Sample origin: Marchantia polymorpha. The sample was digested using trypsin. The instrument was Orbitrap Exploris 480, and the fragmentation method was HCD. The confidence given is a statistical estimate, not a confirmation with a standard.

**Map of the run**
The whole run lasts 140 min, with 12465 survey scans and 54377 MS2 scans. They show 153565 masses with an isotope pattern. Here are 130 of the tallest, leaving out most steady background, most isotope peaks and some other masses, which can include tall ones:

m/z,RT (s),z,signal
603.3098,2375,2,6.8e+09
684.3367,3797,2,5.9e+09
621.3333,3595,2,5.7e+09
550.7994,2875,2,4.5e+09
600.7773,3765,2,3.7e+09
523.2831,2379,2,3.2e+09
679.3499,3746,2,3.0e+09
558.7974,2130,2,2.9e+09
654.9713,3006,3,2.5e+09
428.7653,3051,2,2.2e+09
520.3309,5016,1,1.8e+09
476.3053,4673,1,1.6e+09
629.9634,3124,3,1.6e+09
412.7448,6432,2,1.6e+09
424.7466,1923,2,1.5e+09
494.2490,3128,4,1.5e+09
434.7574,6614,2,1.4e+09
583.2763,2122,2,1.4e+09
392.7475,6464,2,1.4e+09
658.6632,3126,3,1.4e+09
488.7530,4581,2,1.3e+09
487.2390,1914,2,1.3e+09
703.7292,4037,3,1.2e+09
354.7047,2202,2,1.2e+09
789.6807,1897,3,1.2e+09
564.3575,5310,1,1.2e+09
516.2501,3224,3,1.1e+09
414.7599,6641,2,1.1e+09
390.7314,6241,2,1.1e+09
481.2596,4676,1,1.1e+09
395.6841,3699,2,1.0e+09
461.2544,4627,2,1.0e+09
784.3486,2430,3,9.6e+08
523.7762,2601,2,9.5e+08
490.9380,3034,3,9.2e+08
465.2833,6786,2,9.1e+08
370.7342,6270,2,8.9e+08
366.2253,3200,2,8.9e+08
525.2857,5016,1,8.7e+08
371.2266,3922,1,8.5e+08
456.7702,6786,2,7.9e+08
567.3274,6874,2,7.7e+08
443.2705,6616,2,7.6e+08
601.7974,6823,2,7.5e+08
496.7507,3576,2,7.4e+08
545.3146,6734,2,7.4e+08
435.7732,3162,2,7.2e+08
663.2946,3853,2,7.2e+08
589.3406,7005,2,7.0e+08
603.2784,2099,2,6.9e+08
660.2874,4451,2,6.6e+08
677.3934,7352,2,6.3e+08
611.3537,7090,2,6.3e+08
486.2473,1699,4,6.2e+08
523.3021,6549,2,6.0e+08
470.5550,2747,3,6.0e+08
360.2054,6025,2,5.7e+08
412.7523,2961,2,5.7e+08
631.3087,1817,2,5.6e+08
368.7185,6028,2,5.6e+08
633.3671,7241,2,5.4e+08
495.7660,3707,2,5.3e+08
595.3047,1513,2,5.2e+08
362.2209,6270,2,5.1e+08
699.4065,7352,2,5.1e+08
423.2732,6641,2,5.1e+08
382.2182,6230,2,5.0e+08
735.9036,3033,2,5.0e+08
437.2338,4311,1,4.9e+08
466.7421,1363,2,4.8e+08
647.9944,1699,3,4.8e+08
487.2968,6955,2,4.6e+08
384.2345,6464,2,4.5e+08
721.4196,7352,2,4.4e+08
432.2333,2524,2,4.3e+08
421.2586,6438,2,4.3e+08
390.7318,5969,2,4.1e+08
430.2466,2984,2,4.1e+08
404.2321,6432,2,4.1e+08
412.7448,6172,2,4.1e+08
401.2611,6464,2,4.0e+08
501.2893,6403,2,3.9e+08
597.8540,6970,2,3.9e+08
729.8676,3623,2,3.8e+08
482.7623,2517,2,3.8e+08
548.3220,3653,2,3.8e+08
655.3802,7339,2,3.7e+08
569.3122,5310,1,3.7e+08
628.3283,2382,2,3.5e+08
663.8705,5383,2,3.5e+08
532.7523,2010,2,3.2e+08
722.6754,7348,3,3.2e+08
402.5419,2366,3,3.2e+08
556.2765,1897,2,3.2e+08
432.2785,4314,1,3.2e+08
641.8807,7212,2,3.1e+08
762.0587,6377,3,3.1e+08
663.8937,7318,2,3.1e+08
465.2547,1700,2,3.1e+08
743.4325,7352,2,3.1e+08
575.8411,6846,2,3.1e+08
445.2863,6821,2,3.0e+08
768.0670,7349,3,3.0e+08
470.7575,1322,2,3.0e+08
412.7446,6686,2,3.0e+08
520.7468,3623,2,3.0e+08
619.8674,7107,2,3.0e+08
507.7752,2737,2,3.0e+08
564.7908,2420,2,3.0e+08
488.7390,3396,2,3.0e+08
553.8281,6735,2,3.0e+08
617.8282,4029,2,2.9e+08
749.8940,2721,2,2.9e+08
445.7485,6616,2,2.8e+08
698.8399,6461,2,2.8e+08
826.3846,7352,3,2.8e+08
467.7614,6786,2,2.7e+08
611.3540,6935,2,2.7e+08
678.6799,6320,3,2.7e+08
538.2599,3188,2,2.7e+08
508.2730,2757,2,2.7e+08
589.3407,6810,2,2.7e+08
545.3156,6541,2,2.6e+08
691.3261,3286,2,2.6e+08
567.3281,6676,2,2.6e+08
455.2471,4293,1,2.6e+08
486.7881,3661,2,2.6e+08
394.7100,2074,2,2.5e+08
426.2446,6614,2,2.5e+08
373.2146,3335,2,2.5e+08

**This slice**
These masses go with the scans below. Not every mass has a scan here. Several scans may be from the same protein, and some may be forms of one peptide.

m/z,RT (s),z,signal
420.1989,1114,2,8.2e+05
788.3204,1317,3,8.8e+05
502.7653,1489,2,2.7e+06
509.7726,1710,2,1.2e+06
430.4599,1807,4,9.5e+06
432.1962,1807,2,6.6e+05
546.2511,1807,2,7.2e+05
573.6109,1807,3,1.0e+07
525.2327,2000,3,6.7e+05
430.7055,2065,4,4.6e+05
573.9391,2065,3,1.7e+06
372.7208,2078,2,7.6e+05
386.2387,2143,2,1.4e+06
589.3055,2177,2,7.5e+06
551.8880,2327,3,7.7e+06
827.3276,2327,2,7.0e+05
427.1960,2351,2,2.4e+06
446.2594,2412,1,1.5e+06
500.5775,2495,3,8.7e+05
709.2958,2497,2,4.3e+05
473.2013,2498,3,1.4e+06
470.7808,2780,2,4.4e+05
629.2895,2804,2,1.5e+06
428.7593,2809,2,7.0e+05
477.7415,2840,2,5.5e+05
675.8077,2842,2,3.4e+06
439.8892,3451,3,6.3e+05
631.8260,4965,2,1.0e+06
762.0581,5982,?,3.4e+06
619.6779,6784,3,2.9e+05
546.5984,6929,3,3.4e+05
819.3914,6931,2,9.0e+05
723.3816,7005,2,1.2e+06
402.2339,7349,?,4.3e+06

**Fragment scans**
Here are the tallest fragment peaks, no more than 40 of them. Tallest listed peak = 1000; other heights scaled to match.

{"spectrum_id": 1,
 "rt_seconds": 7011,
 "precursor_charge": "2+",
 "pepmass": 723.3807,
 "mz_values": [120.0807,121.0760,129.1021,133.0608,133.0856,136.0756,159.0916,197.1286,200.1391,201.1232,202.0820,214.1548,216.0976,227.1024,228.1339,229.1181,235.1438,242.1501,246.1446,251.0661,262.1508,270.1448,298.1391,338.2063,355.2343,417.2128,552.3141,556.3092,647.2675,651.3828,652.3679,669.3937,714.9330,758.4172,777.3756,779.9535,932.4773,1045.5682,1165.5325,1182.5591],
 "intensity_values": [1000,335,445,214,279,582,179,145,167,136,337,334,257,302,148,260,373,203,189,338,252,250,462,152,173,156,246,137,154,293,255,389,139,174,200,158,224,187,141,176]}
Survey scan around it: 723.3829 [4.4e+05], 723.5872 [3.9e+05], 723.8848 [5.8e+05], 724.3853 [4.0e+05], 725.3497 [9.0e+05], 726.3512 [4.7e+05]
Possible peptides:
1) QILSQVPEAFSNL (prob. 75%)
2) something else (prob. 25%)
From: Kinesin motor domain-containing protein (AXG93_3242s1210, A0A176WHD9), if the peptide is right
Peak identities:
immonium F 120.08
internal PEA 298.14
b(6) 669.39
a(2) 214.15
b(6)-H2O 651.38
y(2)-NH3 229.12
b(6)-NH3 652.37
b(5)-H2O 552.31
b(2) 242.15
y(7) 777.38
y(2) 246.14
b(3) 355.23
b(3)-NH3 338.21
y(2)-H2O 228.13

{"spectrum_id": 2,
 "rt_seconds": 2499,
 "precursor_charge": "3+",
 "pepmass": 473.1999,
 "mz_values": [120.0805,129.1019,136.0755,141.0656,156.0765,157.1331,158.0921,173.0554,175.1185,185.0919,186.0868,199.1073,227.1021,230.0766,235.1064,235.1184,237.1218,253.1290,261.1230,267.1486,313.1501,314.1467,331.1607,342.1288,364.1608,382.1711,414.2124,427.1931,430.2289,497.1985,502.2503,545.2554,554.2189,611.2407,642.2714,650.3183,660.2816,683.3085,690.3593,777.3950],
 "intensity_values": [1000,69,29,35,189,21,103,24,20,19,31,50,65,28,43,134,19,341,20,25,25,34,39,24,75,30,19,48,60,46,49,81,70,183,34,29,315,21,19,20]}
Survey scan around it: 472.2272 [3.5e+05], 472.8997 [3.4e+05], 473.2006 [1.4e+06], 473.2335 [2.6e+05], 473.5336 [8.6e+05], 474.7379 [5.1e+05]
Possible peptides:
1) KSDVDDFGGDEPH (prob. 99%)
From: Kinesin motor domain-containing protein (AXG93_3242s1210, A0A176WHD9)
Peak identities:
immonium F 120.08
y(2) 253.13
b(6) 660.28
y(1) 156.08
y(6) 611.24
y(2)-H2O 235.12
b(5) 545.26
y(3)-H2O 364.16
y(5) 554.22
internal EP 227.10
b(4) 430.23
b(2)-NH3 199.11
y(4) 497.20
b(3) 331.16
b(6)-H2O 642.27
y(3) 382.17
internal GGD 230.08
b(3)-H2O 313.15
internal DEP 342.13
internal GD 173.06

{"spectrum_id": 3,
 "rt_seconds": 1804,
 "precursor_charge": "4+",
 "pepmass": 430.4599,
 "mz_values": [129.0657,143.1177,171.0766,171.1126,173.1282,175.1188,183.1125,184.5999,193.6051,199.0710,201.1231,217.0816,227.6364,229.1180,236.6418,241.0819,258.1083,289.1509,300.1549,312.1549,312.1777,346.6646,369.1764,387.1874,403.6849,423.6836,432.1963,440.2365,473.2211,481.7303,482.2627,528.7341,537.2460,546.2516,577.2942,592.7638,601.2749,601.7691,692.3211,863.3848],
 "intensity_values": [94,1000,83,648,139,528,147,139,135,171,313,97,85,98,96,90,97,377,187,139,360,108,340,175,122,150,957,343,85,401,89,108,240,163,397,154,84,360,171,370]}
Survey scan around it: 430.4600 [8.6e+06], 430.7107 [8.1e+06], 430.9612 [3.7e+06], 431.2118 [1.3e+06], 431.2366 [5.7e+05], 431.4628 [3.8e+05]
Possible peptides:
1) AVESIQEVGNDHQHR (prob. 99%)
From: Kinesin motor domain-containing protein (AXG93_3242s1210, A0A176WHD9)
Peak identities:
a(2) 143.12
y(7)^2 432.20
b(2) 171.11
y(1) 175.12
y(8)^2 481.73
y(4) 577.29
y(4)^2 289.15
y(7) 863.38
y(2) 312.18
y(10)-NH3^2 601.77
y(3) 440.24
b(4)-H2O 369.18
internal SI 201.12
y(9)-H2O^2 537.25
b(3) 300.15
b(4) 387.19
y(5) 692.32
internal ES-H2O 199.07
y(9)^2 546.25
y(7)-NH3^2 423.68
internal SI-H2O 183.11
internal SI-CO 173.13
y(6)^2 403.68
y(5)^2 346.66
internal VE 229.12
internal QE 258.11
internal ES 217.08
b(5)-H2O 482.26
y(8)-NH3^2 473.22
y(10)-H2O^2 601.27

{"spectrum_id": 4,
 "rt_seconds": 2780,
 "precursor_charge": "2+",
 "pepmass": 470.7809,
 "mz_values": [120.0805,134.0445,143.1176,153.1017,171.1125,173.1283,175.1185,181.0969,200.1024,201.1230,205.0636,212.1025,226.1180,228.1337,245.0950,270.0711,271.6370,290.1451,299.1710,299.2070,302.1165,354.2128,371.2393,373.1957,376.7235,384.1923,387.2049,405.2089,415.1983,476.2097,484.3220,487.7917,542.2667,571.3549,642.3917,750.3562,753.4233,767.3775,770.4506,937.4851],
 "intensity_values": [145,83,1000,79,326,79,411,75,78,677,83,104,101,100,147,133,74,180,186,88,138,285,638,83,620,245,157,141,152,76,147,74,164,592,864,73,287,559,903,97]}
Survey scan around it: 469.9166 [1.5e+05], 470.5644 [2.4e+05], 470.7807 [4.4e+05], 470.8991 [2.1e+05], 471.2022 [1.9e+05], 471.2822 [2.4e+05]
Possible peptides:
1) AVQASLPVR (prob. 99%)
From: YbaK/aminoacyl-tRNA synthetase-associated domain-containing protein (Mp_5g24570, A0AAF6BLW0)
Peak identities:
a(2) 143.12
y(7) 770.45
y(6) 642.39
internal SL 201.12
y(3) 371.24
y(7)-H2O^2 376.72
y(5) 571.35
y(1) 175.12
b(2) 171.11
y(7)-NH3 753.42
y(3)-NH3 354.21
b(3) 299.17
y(4) 484.32
internal VQ 228.13
internal SL-CO 173.13
b(2)-H2O 153.10
internal QA 200.10

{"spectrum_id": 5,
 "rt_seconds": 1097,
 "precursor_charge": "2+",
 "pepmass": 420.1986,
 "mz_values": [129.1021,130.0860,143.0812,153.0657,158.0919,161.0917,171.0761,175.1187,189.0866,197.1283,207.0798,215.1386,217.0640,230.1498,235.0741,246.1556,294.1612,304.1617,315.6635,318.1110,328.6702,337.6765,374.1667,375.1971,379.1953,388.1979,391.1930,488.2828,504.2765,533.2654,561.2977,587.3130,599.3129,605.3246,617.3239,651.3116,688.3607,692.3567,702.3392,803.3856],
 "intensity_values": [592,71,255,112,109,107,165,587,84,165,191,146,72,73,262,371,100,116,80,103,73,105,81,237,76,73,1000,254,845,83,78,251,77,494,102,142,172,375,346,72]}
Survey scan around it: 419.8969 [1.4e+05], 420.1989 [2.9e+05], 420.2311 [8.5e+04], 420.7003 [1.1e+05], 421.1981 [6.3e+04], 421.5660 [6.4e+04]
Possible peptides:
1) M[Oxidation]STLSER (prob. 99%)
From: Kinesin motor domain-containing protein (AXG93_3242s1210, A0A176WHD9)
Peak identities:
y(3) 391.19
y(4) 504.28
y(1) 175.12
y(5) 605.32
y(6) 692.36
b(2) 235.07
y(5)-H2O 587.31
a(2) 207.08
b(2)-CH4SO 171.08
internal TL-H2O 197.13
internal TL 215.14
y(2) 304.16
y(1)-NH3 158.09
internal ST-CO 161.09
y(6)-H2O^2 337.68
b(3)-H2O 318.11
y(5)-H2O^2 294.16
internal ST 189.09
y(3)-NH3 374.17
precursor-CH4SO^2 388.20
b(2)-H2O 217.06
Apparently also in the isolation window: KTKPDAELEAR (3+, m/z 419.90): b(2) 230.15, y(2) 246.16, y(3) 375.20, y(4) 488.28, y(5) 617.32, y(6) 688.36, y(7) 803.39

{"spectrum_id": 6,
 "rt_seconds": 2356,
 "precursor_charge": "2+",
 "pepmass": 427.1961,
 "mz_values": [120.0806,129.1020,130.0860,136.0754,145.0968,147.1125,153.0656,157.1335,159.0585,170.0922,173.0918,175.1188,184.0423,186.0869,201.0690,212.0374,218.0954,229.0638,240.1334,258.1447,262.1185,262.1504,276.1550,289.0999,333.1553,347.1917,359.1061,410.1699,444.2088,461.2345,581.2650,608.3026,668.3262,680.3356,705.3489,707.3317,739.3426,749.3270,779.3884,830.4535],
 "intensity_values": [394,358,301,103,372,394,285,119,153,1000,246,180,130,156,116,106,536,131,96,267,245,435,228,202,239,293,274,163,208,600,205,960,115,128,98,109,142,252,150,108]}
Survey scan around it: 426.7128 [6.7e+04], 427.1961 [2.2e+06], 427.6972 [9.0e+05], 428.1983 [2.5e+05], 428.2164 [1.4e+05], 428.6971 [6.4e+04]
Possible peptides:
1) NMFNAEK (prob. 99%)
From: 40S ribosomal protein S15a (AXG93_209s1160, A0A176W5G8)
Peak identities:
y(5) 608.30
y(4) 461.23
a(2) 218.10
y(1) 147.11
immonium F 120.08
y(1)-H2O 129.10
y(1)-NH3 130.09
y(3) 347.19
y(2)-H2O 258.14
internal FN 262.12
internal FNA 333.16
y(2) 276.16
y(4)-NH3 444.21
internal NA 186.09
y(6) 739.34
b(2)-NH3 229.06

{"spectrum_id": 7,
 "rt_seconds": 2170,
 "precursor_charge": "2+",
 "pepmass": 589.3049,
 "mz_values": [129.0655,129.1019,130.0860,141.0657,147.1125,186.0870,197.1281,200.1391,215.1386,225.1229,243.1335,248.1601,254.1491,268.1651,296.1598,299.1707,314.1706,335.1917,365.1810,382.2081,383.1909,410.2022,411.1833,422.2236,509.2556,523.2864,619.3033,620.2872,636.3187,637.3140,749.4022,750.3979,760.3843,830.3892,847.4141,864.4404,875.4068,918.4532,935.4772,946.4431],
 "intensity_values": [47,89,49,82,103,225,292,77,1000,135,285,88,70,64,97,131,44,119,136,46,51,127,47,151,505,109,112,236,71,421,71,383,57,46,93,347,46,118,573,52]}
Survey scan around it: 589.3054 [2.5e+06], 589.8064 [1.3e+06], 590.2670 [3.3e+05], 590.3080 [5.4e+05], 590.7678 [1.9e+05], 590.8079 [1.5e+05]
Possible peptides:
1) ELANLQSSSTK (prob. 99%)
From: Kinesin motor domain-containing protein (AXG93_3242s1210, A0A176WHD9)
Peak identities:
a(2) 215.14
y(9) 935.48
y(5) 509.26
y(6) 637.31
y(7) 750.40
y(8) 864.44
b(2) 243.13
y(6)-NH3 620.29
internal AN 186.09
y(4) 422.22
b(2)-H2O 225.12
internal LAN 299.17
b(4)-H2O 410.20
y(3) 335.19
y(9)-NH3 918.45
y(6)-H2O 619.30
b(5)-H2O 523.29
y(1) 147.11
b(3)-H2O 296.16
y(8)-NH3 847.41
y(1)-H2O 129.10
y(2) 248.16
y(1)-NH3 130.09
b(4)-NH3 411.18
b(3) 314.17

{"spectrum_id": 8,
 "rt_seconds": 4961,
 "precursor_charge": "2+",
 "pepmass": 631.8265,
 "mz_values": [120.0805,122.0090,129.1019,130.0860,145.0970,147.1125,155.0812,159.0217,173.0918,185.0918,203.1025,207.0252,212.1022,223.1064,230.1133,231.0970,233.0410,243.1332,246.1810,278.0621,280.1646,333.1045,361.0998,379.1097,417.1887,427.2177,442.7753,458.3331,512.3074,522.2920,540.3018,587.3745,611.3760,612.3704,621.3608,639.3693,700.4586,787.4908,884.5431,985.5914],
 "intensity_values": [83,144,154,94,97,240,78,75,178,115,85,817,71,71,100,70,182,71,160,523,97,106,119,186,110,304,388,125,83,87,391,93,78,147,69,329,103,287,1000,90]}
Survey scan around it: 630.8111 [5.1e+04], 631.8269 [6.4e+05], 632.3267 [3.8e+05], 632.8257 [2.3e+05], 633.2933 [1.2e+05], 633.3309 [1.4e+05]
Possible peptides:
1) C[Methylthio]GATPSLELVVK (prob. 99%)
From: Kinesin motor domain-containing protein (AXG93_3242s1210, A0A176WHD9)
Peak identities:
y(8) 884.54
b(2) 207.03
b(3) 278.06
internal PSLEL 540.30
y(8)^2 442.78
internal PSLELV 639.37
internal PSLE 427.22
y(7) 787.49
y(1) 147.11
b(4) 379.11
internal AT 173.09
y(2) 246.18
y(1)-H2O 129.10
a(1) 122.01
y(4) 458.33
b(4)-H2O 361.10
internal PS 185.09
y(6) 700.46
internal GAT 230.11
internal AT-CO 145.10
y(1)-NH3 130.09
y(5) 587.37
y(9) 985.59
internal AT-H2O 155.08
internal LE 243.13
internal GAT-H2O 212.10

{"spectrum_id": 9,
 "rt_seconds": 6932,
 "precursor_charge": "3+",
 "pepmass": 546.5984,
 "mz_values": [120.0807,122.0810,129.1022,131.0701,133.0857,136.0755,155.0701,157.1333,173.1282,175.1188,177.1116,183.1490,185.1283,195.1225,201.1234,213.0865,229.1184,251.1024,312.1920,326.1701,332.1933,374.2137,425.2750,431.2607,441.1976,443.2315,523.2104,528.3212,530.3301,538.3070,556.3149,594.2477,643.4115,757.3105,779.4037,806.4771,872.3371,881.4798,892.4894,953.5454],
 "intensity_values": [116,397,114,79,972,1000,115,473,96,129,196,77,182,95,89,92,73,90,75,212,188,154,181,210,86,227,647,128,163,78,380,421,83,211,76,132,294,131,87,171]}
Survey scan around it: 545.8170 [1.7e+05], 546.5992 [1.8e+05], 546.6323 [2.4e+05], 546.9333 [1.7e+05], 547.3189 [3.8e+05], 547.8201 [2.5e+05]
Possible peptides:
1) MPTLLPIDYAC[Methylthio]AQR (prob. 99%)
From: Kinesin motor domain-containing protein (AXG93_3242s1210, A0A176WHD9)
Peak identities:
immonium Y 136.08
y(4) 523.21
y(5) 594.25
b(5) 556.31
y(7) 872.34
b(4) 443.23
internal PID 326.17
y(6) 757.31
internal PTLL 425.28
y(3) 374.21
b(8) 881.48
y(1) 175.12
a(5) 528.32
internal ID-CO 201.12
b(5)-H2O 538.31
internal PTL 312.19
internal ID 229.12

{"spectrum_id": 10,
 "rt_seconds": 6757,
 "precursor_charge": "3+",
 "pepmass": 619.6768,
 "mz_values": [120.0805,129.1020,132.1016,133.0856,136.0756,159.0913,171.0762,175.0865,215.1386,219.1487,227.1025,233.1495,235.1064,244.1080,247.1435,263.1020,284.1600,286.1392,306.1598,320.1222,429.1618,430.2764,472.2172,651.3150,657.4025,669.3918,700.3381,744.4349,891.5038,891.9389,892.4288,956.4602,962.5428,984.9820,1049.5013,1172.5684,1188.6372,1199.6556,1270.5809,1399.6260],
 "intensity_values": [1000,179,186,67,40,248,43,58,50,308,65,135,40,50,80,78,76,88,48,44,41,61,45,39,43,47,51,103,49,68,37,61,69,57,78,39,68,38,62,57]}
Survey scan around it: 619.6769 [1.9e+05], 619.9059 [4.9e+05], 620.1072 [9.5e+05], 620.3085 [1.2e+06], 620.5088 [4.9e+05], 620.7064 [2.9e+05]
Possible peptides:
1) QILSQVPEAFSNLALAR (prob. 90%)
From: Kinesin motor domain-containing protein (AXG93_3242s1210, A0A176WHD9)
Peak identities:
immonium F 120.08
y(7) 744.43
y(9) 962.54
y(11) 1188.64
y(4) 430.28
y(8) 891.50
b(6) 669.39
y(6) 657.40

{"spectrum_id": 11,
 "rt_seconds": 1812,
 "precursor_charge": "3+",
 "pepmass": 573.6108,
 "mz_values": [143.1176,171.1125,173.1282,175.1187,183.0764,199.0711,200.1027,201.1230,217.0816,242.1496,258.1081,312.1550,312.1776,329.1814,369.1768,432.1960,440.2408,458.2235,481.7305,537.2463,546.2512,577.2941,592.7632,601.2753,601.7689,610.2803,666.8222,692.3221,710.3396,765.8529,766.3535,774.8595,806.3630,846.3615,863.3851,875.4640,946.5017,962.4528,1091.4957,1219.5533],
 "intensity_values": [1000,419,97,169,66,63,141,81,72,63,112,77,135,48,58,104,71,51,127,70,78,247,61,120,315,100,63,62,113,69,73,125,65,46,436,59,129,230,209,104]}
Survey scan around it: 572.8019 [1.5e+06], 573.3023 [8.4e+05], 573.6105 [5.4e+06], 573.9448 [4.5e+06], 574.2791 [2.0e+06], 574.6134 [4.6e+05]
The same neutral mass as scan 3, at another charge and at about the same time. Recurring here: that scan's y(1), y(2), y(4), y(5), y(7), y(7)^2, y(8)^2 and y(9)^2.
Possible peptides:
1) AVESIQEVGNDHQHR (prob. 99%)
From: Kinesin motor domain-containing protein (AXG93_3242s1210, A0A176WHD9)
Peak identities:
a(2) 143.12
y(7) 863.39
b(2) 171.11
y(10)-NH3^2 601.77
y(4) 577.29
y(8) 962.45
y(9) 1091.50
y(1) 175.12
y(2) 312.18
y(8)^2 481.73
y(13)^2 774.86
y(10)-H2O^2 601.28
y(12)^2 710.34
internal QE 258.11
y(7)^2 432.20
y(10) 1219.55
y(10)^2 610.28
internal SI-CO 173.13
internal SI 201.12
y(9)^2 546.25
y(13)-NH3^2 766.35
internal ES 217.08
y(9)-H2O^2 537.25
y(13)-H2O^2 765.85
y(6) 806.36
internal ES-H2O 199.07
internal IQ 242.15
y(11)^2 666.82
y(5) 692.32
b(4)-H2O 369.18
internal ESIQ 458.22
internal SIQ 329.18
y(7)-NH3 846.36

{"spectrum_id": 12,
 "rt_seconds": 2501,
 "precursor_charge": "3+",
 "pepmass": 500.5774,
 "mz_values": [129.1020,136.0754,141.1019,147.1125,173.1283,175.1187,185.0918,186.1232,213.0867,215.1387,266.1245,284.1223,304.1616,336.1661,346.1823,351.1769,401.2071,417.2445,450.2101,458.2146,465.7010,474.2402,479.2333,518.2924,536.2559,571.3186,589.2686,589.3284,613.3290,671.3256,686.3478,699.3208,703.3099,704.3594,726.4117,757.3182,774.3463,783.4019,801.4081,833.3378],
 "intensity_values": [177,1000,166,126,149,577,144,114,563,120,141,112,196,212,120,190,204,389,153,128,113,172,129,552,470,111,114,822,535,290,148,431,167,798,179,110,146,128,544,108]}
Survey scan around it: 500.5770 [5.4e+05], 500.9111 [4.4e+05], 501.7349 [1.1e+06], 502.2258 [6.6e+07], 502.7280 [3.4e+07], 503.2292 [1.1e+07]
Possible peptides:
1) NVHQGYPDATLER (prob. 99%)
From: CRAL-TRIO domain-containing protein (AXG93_1333s1020, A0A176WP44)
Peak identities:
immonium Y 136.08
y(5) 589.33
y(6) 704.36
y(1) 175.12
internal PD 213.09
y(4) 518.29
y(7) 801.41
b(5) 536.26
b(6) 699.32
y(3) 417.24
a(6) 671.33
y(7)^2 401.21
y(2) 304.16
b(3) 351.18
y(6)-H2O 686.35
internal PD-CO 185.09
internal HQ 266.12
b(4) 479.23
y(7)-H2O 783.40
internal TL 215.14
a(2) 186.12
internal PDA 284.12
y(5)-H2O 571.32

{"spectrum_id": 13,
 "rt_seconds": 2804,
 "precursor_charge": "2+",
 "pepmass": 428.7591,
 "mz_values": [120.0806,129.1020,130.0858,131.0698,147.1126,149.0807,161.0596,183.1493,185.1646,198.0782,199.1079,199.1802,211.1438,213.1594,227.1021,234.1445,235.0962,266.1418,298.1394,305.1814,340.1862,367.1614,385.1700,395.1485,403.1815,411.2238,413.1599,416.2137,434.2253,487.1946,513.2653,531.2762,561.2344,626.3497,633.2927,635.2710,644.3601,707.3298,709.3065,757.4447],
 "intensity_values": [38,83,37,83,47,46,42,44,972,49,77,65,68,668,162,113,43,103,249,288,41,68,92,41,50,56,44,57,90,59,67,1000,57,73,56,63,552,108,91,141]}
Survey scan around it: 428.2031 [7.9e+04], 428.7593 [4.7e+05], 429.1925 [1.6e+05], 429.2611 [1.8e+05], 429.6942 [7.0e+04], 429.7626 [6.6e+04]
Possible peptides:
1) VLLPEASK (prob. 99%)
From: CRAL-TRIO domain-containing protein (AXG93_1333s1020, A0A176WP44)
Peak identities:
y(5) 531.28
a(2) 185.16
b(2) 213.16
y(6) 644.36
y(3) 305.18
internal PEA 298.14
internal PE 227.10
y(7) 757.44
y(2) 234.14
y(5)^2 266.14
internal PEAS 385.17
y(4) 434.23
y(1)-H2O 129.10
internal PE-CO 199.11
y(6)-H2O 626.35
internal LP 211.14
y(5)-H2O 513.27
y(4)-H2O 416.21
internal LPEA 411.22
y(1) 147.11
internal LP-CO 183.15
internal LPE 340.19
y(1)-NH3 130.09

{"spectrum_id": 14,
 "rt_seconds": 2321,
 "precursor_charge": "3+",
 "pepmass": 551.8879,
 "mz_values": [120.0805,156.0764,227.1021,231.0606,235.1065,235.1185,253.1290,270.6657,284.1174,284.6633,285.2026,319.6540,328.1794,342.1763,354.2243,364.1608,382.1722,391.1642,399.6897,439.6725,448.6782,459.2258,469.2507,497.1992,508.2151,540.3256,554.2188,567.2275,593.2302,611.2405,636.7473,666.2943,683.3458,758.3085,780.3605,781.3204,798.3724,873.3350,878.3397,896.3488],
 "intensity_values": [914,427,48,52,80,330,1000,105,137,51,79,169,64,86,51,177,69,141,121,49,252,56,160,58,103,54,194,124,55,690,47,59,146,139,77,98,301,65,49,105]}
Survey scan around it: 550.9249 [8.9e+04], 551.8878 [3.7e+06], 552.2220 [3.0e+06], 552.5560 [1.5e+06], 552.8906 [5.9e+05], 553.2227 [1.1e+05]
Against scan 2, this peptide measures about 236.06 Da heavier. The peaks in common include that scan's y(1), y(2), y(3), y(4), y(5) and y(6). Moved by the same mass: that scan's b(3) to 567.23 (b(4) here), b(4) to 666.29 (b(5) here), b(5) to 781.32 (b(6) here), b(6) to 896.35 (b(7) here).
Possible peptides:
1) RKS[Phospho]DVDDFGGDEPH (prob. 98%)
From: Kinesin motor domain-containing protein (AXG93_3242s1210, A0A176WHD9)
Peak identities:
y(2) 253.13
immonium F 120.08
y(6) 611.24
y(1) 156.08
y(2)-H2O 235.12
b(7)-H3PO4 798.37
b(7)^2 448.68
y(5) 554.22
y(3)-H2O 364.16
b(4)-H3PO4 469.25
b(6)-H3PO4 683.35
b(6)^2 391.16
y(7) 758.31
b(4)^2 284.12
b(4) 567.23
b(7)-H3PO4^2 399.69
b(7) 896.35
b(6) 781.32
b(6)-H3PO4^2 342.18
b(2) 285.20
y(3) 382.17
y(8) 873.34
b(5) 666.29
y(4) 497.20
y(6)-H2O 593.23
internal DD 231.06
b(3)-H3PO4 354.22
b(5)-H3PO4^2 284.66
b(7)-H2O 878.34
b(7)-H2O^2 439.67
internal EP 227.10
b(11)^2 636.75

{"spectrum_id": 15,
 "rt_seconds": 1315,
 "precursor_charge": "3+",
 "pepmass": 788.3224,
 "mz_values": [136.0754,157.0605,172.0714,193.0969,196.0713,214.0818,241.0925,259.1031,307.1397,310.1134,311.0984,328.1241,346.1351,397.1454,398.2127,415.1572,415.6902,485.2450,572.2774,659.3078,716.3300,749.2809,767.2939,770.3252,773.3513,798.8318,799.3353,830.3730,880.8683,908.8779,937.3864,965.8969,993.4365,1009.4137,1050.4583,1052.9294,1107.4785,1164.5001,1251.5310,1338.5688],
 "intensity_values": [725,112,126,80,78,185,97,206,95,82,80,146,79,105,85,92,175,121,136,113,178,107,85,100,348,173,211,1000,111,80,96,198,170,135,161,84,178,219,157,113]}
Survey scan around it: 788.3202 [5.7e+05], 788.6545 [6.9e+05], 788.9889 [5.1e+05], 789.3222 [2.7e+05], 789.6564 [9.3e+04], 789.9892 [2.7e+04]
Possible peptides:
1) GNGTKDVNGSMGTLDC[Methylthio]FSPNHK, carrying a calcium ion in place of two protons (+37.947 Da) at an undetermined site (prob. 40%)
2) something else (prob. 60%)
From: CRAL-TRIO domain-containing protein (AXG93_1333s1020, A0A176WP44), if the peptide is right
Peak identities:
b(2) 172.07
y(14)^2 770.33
y(3) 398.21

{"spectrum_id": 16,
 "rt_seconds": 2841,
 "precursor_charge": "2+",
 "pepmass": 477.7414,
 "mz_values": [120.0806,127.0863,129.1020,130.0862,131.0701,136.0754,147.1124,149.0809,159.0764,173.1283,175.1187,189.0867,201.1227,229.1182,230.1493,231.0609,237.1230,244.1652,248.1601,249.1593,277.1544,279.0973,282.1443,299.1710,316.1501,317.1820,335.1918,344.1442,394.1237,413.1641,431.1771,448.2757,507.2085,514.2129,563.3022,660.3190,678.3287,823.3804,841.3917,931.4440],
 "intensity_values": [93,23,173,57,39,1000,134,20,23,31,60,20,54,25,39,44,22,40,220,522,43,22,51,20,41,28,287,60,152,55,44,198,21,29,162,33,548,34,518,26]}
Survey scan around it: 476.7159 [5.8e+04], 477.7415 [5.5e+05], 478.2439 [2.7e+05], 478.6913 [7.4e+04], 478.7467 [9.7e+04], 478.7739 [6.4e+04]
Possible peptides:
1) LYDDLSTK (prob. 99%)
From: Aspartate aminotransferase (Mp_1g17920, A0AAF6ARD4)
Peak identities:
immonium Y 136.08
y(6) 678.33
a(2) 249.16
y(7) 841.39
y(3) 335.19
y(2) 248.16
y(4) 448.28
y(1)-H2O 129.10
y(5) 563.30
internal YDD 394.12
y(1) 147.11
internal DDL 344.14
y(1)-NH3 130.09
internal LS 201.12
internal DD 231.06
internal DDLS 431.18
b(2) 277.15
internal DLS 316.15
y(2)-H2O 230.15
y(7)-H2O 823.38
y(6)-H2O 660.32
internal LS-CO 173.13
y(3)-H2O 317.18
internal DL 229.12
internal YD 279.10
b(4) 507.21
internal ST 189.09

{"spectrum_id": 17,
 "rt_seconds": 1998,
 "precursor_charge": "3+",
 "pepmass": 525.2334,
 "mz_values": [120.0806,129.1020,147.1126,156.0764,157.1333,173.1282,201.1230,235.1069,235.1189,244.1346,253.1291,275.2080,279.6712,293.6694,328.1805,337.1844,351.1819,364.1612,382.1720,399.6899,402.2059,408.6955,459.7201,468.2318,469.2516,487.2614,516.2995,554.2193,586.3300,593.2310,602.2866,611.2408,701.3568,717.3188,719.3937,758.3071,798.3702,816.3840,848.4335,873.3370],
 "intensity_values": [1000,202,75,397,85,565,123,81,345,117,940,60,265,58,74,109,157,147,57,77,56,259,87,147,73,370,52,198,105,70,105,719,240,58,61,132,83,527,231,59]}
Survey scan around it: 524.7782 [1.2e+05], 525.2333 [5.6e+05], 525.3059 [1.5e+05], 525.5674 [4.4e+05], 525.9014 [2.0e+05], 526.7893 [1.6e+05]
Compared with scan 14, the neutral mass is about 79.96 Da lighter. Recurring here: scan 14's y(1), y(2), y(3), y(5), y(6), y(7) and y(8). Moved by the same mass, divided by the ion's charge: scan 14's b(4) to 487.26, b(4)^2 to 244.13, b(5) to 586.33, b(6) to 701.36, b(6)^2 to 351.18.
Possible peptides:
1) RKSDVDDFGGDEPH (prob. 99%)
From: Kinesin motor domain-containing protein (AXG93_3242s1210, A0A176WHD9)
Peak identities:
immonium F 120.08
y(2) 253.13
y(6) 611.24
b(7) 816.38
y(1) 156.08
b(4) 487.26
y(2)-H2O 235.12
b(7)^2 408.70
b(6) 701.36
y(5) 554.22
b(6)^2 351.18
y(3)-H2O 364.16
y(7) 758.31
b(4)^2 244.13
b(5) 586.33
b(7)-H2O 798.37
b(7)-H2O^2 399.69
b(4)-H2O 469.25
y(6)-H2O 593.23
y(8) 873.34
b(5)^2 293.67
y(3) 382.17

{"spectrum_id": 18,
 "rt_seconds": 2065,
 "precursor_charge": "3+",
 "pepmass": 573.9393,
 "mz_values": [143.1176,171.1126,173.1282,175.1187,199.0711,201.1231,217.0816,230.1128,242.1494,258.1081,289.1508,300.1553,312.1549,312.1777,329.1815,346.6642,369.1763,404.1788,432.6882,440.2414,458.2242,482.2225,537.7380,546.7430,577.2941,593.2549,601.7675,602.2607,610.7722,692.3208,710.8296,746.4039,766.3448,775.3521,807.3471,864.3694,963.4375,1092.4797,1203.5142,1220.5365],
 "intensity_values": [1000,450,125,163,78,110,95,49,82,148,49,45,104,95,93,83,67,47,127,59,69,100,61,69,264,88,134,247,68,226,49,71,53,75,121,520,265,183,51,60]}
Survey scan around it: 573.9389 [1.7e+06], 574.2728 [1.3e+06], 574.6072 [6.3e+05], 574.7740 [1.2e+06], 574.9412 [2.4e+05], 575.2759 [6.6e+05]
Relative to scan 11, this peptide measures about 0.99 Da heavier. Shared peaks include scan 11's b(2), y(1), y(2), y(4) and y(5). Shifted by that mass, divided by the ion's charge: scan 11's y(6) to 807.35, y(7) to 864.37, y(7)^2 to 432.69, y(8) to 963.44, y(8)^2 to 482.22.
Possible peptides:
1) AVESIQEVGN[Deamidated]DHQHR (prob. 99%)
From: Kinesin motor domain-containing protein (AXG93_3242s1210, A0A176WHD9)
Peak identities:
a(2) 143.12
y(7) 864.37
b(2) 171.11
y(8) 963.44
y(4) 577.29
y(10)-NH3^2 602.26
y(5) 692.32
y(9) 1092.48
y(1) 175.12
internal QE 258.11
y(10)-H2O^2 601.77
y(7)^2 432.69
internal SI-CO 173.13
y(6) 807.35
internal SI 201.12
y(8)^2 482.22
internal ES 217.08
y(2) 312.18
internal SIQ 329.18
y(5)^2 346.66
internal IQ 242.15
internal ES-H2O 199.07
y(13)^2 775.35
internal ESIQ 458.22
y(9)^2 546.74
y(10)^2 610.77
b(4)-H2O 369.18
y(9)-H2O^2 537.74
y(10) 1220.54
y(13)-H2O^2 766.34
y(10)-NH3 1203.51
internal QE-CO 230.11
y(4)^2 289.15
y(12)^2 710.83
y(6)^2 404.18
b(3) 300.16

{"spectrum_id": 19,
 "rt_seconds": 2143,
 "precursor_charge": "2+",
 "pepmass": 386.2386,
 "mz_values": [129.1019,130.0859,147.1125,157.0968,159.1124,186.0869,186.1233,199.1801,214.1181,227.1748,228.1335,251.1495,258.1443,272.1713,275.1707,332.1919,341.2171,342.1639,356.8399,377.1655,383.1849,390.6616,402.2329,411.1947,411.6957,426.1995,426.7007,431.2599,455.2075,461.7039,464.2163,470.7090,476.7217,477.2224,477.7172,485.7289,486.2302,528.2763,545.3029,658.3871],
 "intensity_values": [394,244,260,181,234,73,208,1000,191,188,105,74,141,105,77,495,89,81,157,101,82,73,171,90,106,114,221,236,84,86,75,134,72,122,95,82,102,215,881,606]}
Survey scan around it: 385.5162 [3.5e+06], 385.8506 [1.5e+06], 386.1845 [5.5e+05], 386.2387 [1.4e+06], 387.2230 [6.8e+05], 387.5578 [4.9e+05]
Possible peptides:
1) LLNVGQK (prob. 95%)
From: phenylalanine--tRNA ligase (AXG93_4225s1420, A0A176WRT3)
Peak identities:
a(2) 199.18
y(5) 545.30
y(6) 658.39
y(3) 332.19
y(1)-H2O 129.10
y(1) 147.11
y(1)-NH3 130.09
y(4) 431.26
y(5)-NH3 528.28
internal NV-CO 186.12
internal NV 214.12
b(2) 227.17
internal VG 157.10
y(2)-NH3 258.14
internal LN 228.13
b(3) 341.22
y(2) 275.17
internal GQ 186.09

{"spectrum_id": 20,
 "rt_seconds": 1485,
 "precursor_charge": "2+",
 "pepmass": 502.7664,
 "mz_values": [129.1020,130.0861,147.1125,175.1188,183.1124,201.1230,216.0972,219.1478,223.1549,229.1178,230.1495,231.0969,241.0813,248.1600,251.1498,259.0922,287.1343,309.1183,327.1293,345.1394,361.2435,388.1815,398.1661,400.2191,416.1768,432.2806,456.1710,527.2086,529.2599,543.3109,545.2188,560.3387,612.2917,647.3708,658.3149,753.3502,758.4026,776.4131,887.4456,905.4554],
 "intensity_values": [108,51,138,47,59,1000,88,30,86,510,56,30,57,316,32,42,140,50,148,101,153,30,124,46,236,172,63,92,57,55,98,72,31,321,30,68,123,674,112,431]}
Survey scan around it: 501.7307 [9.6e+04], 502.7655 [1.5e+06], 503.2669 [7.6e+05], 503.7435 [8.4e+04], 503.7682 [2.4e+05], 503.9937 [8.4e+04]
Possible peptides:
1) VEESQAITK (prob. 99%)
From: CRAL-TRIO domain-containing protein (AXG93_1333s1020, A0A176WP44)
Peak identities:
a(2) 201.12
y(7) 776.41
b(2) 229.12
y(8) 905.46
y(6) 647.37
y(2) 248.16
internal ESQA 416.18
y(4) 432.28
y(3) 361.24
internal ESQ-H2O 327.13
internal SQA 287.13
y(1) 147.11
y(7)-H2O 758.40
y(8)-H2O 887.45
y(1)-H2O 129.10
internal ESQ 345.14
internal SQ 216.10
y(5) 560.34
internal EE-H2O 241.08
y(2)-H2O 230.15
y(5)-NH3 543.31
y(1)-NH3 130.09
internal SQAI 400.22
internal EE 259.09
internal EE-CO 231.10

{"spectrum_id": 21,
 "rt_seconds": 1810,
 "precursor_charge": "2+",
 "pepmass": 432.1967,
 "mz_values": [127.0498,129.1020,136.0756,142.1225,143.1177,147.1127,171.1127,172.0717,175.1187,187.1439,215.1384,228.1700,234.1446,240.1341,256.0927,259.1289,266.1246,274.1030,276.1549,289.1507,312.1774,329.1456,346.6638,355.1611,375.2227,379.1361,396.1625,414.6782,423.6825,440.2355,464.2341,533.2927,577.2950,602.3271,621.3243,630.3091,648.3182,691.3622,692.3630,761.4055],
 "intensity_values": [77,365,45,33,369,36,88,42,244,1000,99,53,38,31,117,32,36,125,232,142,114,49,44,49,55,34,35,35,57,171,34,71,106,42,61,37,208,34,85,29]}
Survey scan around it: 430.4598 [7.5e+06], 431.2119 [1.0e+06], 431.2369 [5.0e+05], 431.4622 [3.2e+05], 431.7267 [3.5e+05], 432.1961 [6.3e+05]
Relative to scan 3, this peptide measures about 855.43 Da lighter. The two peak together, so the shorter may have broken off the longer in the ion source. Shared peaks include scan 3's y(1), y(2), y(3), y(4), y(4)^2 and y(5)^2.
Possible peptides:
1) GNDHQHR (prob. 99%)
From: Kinesin motor domain-containing protein (AXG93_3242s1210, A0A176WHD9)
Peak identities:
y(1) 175.12
y(3) 440.24
y(4)^2 289.15
y(2) 312.18
y(4) 577.30
precursor-NH3^2 423.68
y(5)^2 346.66
b(2) 172.07

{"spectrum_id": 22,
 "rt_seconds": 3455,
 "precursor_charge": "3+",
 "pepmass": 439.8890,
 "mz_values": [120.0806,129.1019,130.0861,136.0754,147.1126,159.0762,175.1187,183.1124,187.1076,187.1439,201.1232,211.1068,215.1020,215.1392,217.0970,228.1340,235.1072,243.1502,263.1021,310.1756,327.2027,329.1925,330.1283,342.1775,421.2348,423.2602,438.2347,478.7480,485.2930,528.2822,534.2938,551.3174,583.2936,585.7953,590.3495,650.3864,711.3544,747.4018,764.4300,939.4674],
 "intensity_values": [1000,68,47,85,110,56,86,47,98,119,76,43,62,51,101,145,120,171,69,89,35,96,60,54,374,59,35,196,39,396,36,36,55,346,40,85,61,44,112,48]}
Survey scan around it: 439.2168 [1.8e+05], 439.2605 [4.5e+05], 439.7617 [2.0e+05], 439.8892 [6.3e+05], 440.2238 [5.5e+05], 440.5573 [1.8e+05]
Possible peptides:
1) FDVDLQDRPGR (prob. 99%)
From: Uncharacterized protein (AXG93_517s1380, A0A176VJN6)
Peak identities:
immonium F 120.08
y(9)^2 528.28
y(7)^2 421.23
y(10)^2 585.80
y(8)^2 478.75
y(4)^2 243.15
a(2) 235.11
internal DV-CO 187.11
y(3) 329.19
y(1) 175.12
b(2) 263.10
internal DV 215.10
y(6)-NH3 711.35
internal DVD 330.13
y(5)-NH3 583.29
y(8)-NH3 939.47
y(4) 485.29

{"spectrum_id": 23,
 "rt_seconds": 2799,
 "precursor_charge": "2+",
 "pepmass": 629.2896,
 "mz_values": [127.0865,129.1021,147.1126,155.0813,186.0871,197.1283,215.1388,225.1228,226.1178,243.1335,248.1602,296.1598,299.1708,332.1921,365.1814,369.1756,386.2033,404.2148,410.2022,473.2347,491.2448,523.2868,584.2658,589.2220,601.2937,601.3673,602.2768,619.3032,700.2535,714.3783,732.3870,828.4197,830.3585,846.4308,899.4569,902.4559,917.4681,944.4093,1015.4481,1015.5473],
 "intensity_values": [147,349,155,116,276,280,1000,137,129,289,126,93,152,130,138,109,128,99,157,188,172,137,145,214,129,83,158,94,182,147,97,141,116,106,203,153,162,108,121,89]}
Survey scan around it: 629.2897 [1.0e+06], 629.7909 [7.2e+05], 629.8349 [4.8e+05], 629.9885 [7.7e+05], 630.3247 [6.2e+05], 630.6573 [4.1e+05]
Against scan 7, the neutral mass is about 79.97 Da heavier. Recurring here: that scan's b(2), y(1) and y(2). Moved by the same mass: scan 7's y(5) to 589.22, y(7) to 830.36, y(8) to 944.41, y(9) to 1015.45.
Possible peptides:
1) ELANLQSSS[Phospho]TK (prob. 55%)
2) ELANLQSS[Phospho]STK (prob. 35%)
Positional isomers that this scan does not fully resolve.
From: Kinesin motor domain-containing protein (AXG93_3242s1210, A0A176WHD9)
Peak identities, taking the likeliest candidate:
a(2) 215.14
y(1)-H2O 129.10
b(2) 243.13
internal AN 186.09
y(5) 589.22
y(6)-NH3 700.25
y(5)-H3PO4 491.24
y(9)-H3PO4 917.47
b(4)-H2O 410.20
y(1) 147.11
internal LAN 299.17
b(2)-H2O 225.12
b(5)-H2O 523.29
y(2) 248.16
y(9) 1015.45
y(7) 830.36
y(8) 944.41
y(8)-H3PO4 846.43
y(4)-H3PO4 404.21
y(7)-H3PO4 732.39
y(6)-H3PO4 619.30
b(3)-H2O 296.16

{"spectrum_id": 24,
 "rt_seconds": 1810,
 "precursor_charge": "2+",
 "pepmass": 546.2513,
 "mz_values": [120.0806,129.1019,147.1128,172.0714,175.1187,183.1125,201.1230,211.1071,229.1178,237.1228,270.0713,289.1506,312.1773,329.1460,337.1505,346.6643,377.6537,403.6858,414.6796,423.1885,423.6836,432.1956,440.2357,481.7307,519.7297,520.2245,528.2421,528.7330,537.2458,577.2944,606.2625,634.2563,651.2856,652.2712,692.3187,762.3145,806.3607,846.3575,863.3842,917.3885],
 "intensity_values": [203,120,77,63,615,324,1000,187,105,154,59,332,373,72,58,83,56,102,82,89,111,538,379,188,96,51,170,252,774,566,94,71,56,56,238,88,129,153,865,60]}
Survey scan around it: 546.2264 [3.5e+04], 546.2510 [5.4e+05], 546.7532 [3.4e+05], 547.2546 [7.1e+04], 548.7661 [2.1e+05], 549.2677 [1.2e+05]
Against scan 21, the neutral mass is about 228.11 Da heavier. The two peak together, so the shorter may have broken off the longer in the ion source. Recurring here: that scan's y(1), y(2), y(3), y(4), y(4)^2 and y(5)^2.
Possible peptides:
1) EVGNDHQHR (prob. 99%)
From: Kinesin motor domain-containing protein (AXG93_3242s1210, A0A176WHD9)
Peak identities:
a(2) 201.12
y(7) 863.38
precursor-H2O^2 537.25
y(1) 175.12
y(4) 577.29
y(7)^2 432.20
y(3) 440.24
y(2) 312.18
y(4)^2 289.15
y(5) 692.32
y(8)^2 481.73
b(2)-H2O 211.11
y(7)-NH3 846.36
y(6) 806.36
y(7)-NH3^2 423.68
b(2) 229.12
y(6)^2 403.69
y(7)-H2O^2 423.19
b(7)-H2O 762.31
y(5)^2 346.66
b(6)-H2O 634.26
internal GN 172.07
b(8) 917.39
b(6) 652.27

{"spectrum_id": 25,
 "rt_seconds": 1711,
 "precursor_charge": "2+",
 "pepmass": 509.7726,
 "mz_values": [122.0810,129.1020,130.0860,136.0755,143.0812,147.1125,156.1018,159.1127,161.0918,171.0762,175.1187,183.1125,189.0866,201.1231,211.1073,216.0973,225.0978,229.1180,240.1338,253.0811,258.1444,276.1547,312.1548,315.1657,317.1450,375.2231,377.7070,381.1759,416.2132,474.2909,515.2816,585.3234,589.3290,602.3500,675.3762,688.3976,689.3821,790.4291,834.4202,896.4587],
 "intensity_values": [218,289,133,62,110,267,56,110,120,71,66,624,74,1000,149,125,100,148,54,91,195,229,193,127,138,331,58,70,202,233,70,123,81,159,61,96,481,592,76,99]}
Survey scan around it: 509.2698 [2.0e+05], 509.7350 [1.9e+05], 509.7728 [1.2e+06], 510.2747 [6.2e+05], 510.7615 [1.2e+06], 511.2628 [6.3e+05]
Possible peptides:
1) EVTSQVVEK (prob. 99%)
From: YbaK/aminoacyl-tRNA synthetase-associated domain-containing protein (Mp_5g24570, A0AAF6BLW0)
Peak identities:
a(2) 201.12
y(7) 790.43
y(6) 689.38
y(3) 375.22
y(1)-H2O 129.10
y(1) 147.11
y(4) 474.29
y(2) 276.15
internal VTSQ 416.21
y(2)-H2O 258.14
b(3)-H2O 312.15
y(5) 602.35
b(2)-H2O 211.11
b(2) 229.12
internal TSQ 317.15
y(1)-NH3 130.09
internal SQV 315.17
internal SQ 216.10
y(5)-NH3 585.32
internal TS-CO 161.09
internal TS 189.09
internal TS-H2O 171.08

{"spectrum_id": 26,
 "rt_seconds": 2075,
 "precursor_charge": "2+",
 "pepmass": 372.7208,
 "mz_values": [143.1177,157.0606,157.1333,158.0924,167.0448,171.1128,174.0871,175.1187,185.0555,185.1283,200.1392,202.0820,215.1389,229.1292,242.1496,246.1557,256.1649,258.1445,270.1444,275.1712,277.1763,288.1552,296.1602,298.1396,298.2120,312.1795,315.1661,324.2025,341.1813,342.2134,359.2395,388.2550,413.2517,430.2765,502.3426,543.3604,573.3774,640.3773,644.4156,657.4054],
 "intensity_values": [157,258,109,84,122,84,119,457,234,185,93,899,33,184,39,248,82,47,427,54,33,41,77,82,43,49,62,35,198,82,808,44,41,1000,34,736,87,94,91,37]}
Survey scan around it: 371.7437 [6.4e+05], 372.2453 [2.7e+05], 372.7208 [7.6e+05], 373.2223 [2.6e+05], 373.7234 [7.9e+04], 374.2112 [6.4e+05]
Possible peptides:
1) SNLALAR (prob. 99%)
From: Kinesin motor domain-containing protein (AXG93_3242s1210, A0A176WHD9)
Peak identities:
y(4) 430.28
b(2) 202.08
y(3) 359.24
y(5) 543.36
y(1) 175.12
y(2) 246.16
b(2)-NH3 185.06
internal LA 185.13
y(2)-NH3 229.13
a(2) 174.09
internal LA-CO 157.13
y(6)-NH3 640.38
y(1)-NH3 158.09
b(3)-NH3 298.14
internal ALA 256.16
y(3)-NH3 342.21
b(3) 315.17
internal LAL 298.21
y(4)-NH3 413.25
y(6) 657.41

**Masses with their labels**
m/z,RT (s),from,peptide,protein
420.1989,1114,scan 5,M[Oxidation]STLSER,Kinesin motor domain-containing protein (A0A176WHD9)
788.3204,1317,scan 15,GNGTKDVNGSMGTLDC[Methylthio]FSPNHK with a calcium ion in place of two protons (+37.947 Da) (unlocalised) (only a guess),"CRAL-TRIO domain-containing protein (A0A176WP44), if the peptide is right"
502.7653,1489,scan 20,VEESQAITK,CRAL-TRIO domain-containing protein (A0A176WP44)
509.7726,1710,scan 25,EVTSQVVEK,YbaK/aminoacyl-tRNA synthetase-associated domain-containing protein (A0AAF6BLW0)
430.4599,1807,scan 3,AVESIQEVGNDHQHR,Kinesin motor domain-containing protein (A0A176WHD9)
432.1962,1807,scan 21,GNDHQHR,Kinesin motor domain-containing protein (A0A176WHD9)
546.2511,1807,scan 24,EVGNDHQHR,Kinesin motor domain-containing protein (A0A176WHD9)
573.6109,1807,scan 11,AVESIQEVGNDHQHR,Kinesin motor domain-containing protein (A0A176WHD9)
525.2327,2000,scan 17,RKSDVDDFGGDEPH,Kinesin motor domain-containing protein (A0A176WHD9)
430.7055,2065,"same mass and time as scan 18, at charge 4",AVESIQEVGN[Deamidated]DHQHR,Kinesin motor domain-containing protein (A0A176WHD9)
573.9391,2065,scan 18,AVESIQEVGN[Deamidated]DHQHR,Kinesin motor domain-containing protein (A0A176WHD9)
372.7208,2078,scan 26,SNLALAR,Kinesin motor domain-containing protein (A0A176WHD9)
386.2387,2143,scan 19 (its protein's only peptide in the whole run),LLNVGQK,phenylalanine--tRNA ligase (A0A176WRT3) (rests on one peptide)
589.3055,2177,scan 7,ELANLQSSSTK,Kinesin motor domain-containing protein (A0A176WHD9)
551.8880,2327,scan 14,RKS[Phospho]DVDDFGGDEPH,Kinesin motor domain-containing protein (A0A176WHD9)
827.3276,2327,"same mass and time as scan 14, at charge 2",RKS[Phospho]DVDDFGGDEPH,Kinesin motor domain-containing protein (A0A176WHD9)
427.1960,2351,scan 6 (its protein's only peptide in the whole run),NMFNAEK,40S ribosomal protein S15a (A0A176W5G8) (rests on one peptide)
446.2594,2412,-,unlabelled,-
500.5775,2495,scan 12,NVHQGYPDATLER,CRAL-TRIO domain-containing protein (A0A176WP44)
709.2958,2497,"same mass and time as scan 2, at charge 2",KSDVDDFGGDEPH,Kinesin motor domain-containing protein (A0A176WHD9)
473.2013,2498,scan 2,KSDVDDFGGDEPH,Kinesin motor domain-containing protein (A0A176WHD9)
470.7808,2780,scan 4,AVQASLPVR,YbaK/aminoacyl-tRNA synthetase-associated domain-containing protein (A0AAF6BLW0)
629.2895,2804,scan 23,ELANLQSSS[Phospho]TK (site uncertain),Kinesin motor domain-containing protein (A0A176WHD9)
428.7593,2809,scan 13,VLLPEASK,CRAL-TRIO domain-containing protein (A0A176WP44)
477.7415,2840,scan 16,LYDDLSTK,Aspartate aminotransferase (A0AAF6ARD4)
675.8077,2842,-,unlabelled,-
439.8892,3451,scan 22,FDVDLQDRPGR,Uncharacterized protein (A0A176VJN6)
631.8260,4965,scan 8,C[Methylthio]GATPSLELVVK,Kinesin motor domain-containing protein (A0A176WHD9)
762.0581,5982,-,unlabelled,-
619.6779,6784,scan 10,QILSQVPEAFSNLALAR,Kinesin motor domain-containing protein (A0A176WHD9)
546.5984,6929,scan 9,MPTLLPIDYAC[Methylthio]AQR,Kinesin motor domain-containing protein (A0A176WHD9)
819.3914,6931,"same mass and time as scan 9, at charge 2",MPTLLPIDYAC[Methylthio]AQR,Kinesin motor domain-containing protein (A0A176WHD9)
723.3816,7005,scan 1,QILSQVPEAFSNL (uncertain),"Kinesin motor domain-containing protein (A0A176WHD9), if the peptide is right"
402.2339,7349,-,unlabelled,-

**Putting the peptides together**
- Scans 2, 3, 5, 7, 8, 9, 10, 11, 14, 17, 18, 21, 23, 24 and 26: 11 peptides of Kinesin motor domain-containing protein (AXG93_3242s1210, A0A176WHD9). These scans cover residues 1055-1075, 1083-1097, 1142-1153, 1186-1202, 1239-1249 and 1258-1271 of its 1271 residues. Scan 1 may belong here too.
- Scans 4 and 25: 2 peptides of YbaK/aminoacyl-tRNA synthetase-associated domain-containing protein (Mp_5g24570, A0AAF6BLW0). These scans cover residues 203-211 and 265-273 of its 326 residues.
- Scans 12, 13 and 20: 3 peptides of CRAL-TRIO domain-containing protein (AXG93_1333s1020, A0A176WP44). These scans cover residues 15-23, 46-58 and 135-142 of its 392 residues. Scan 15 may belong here too.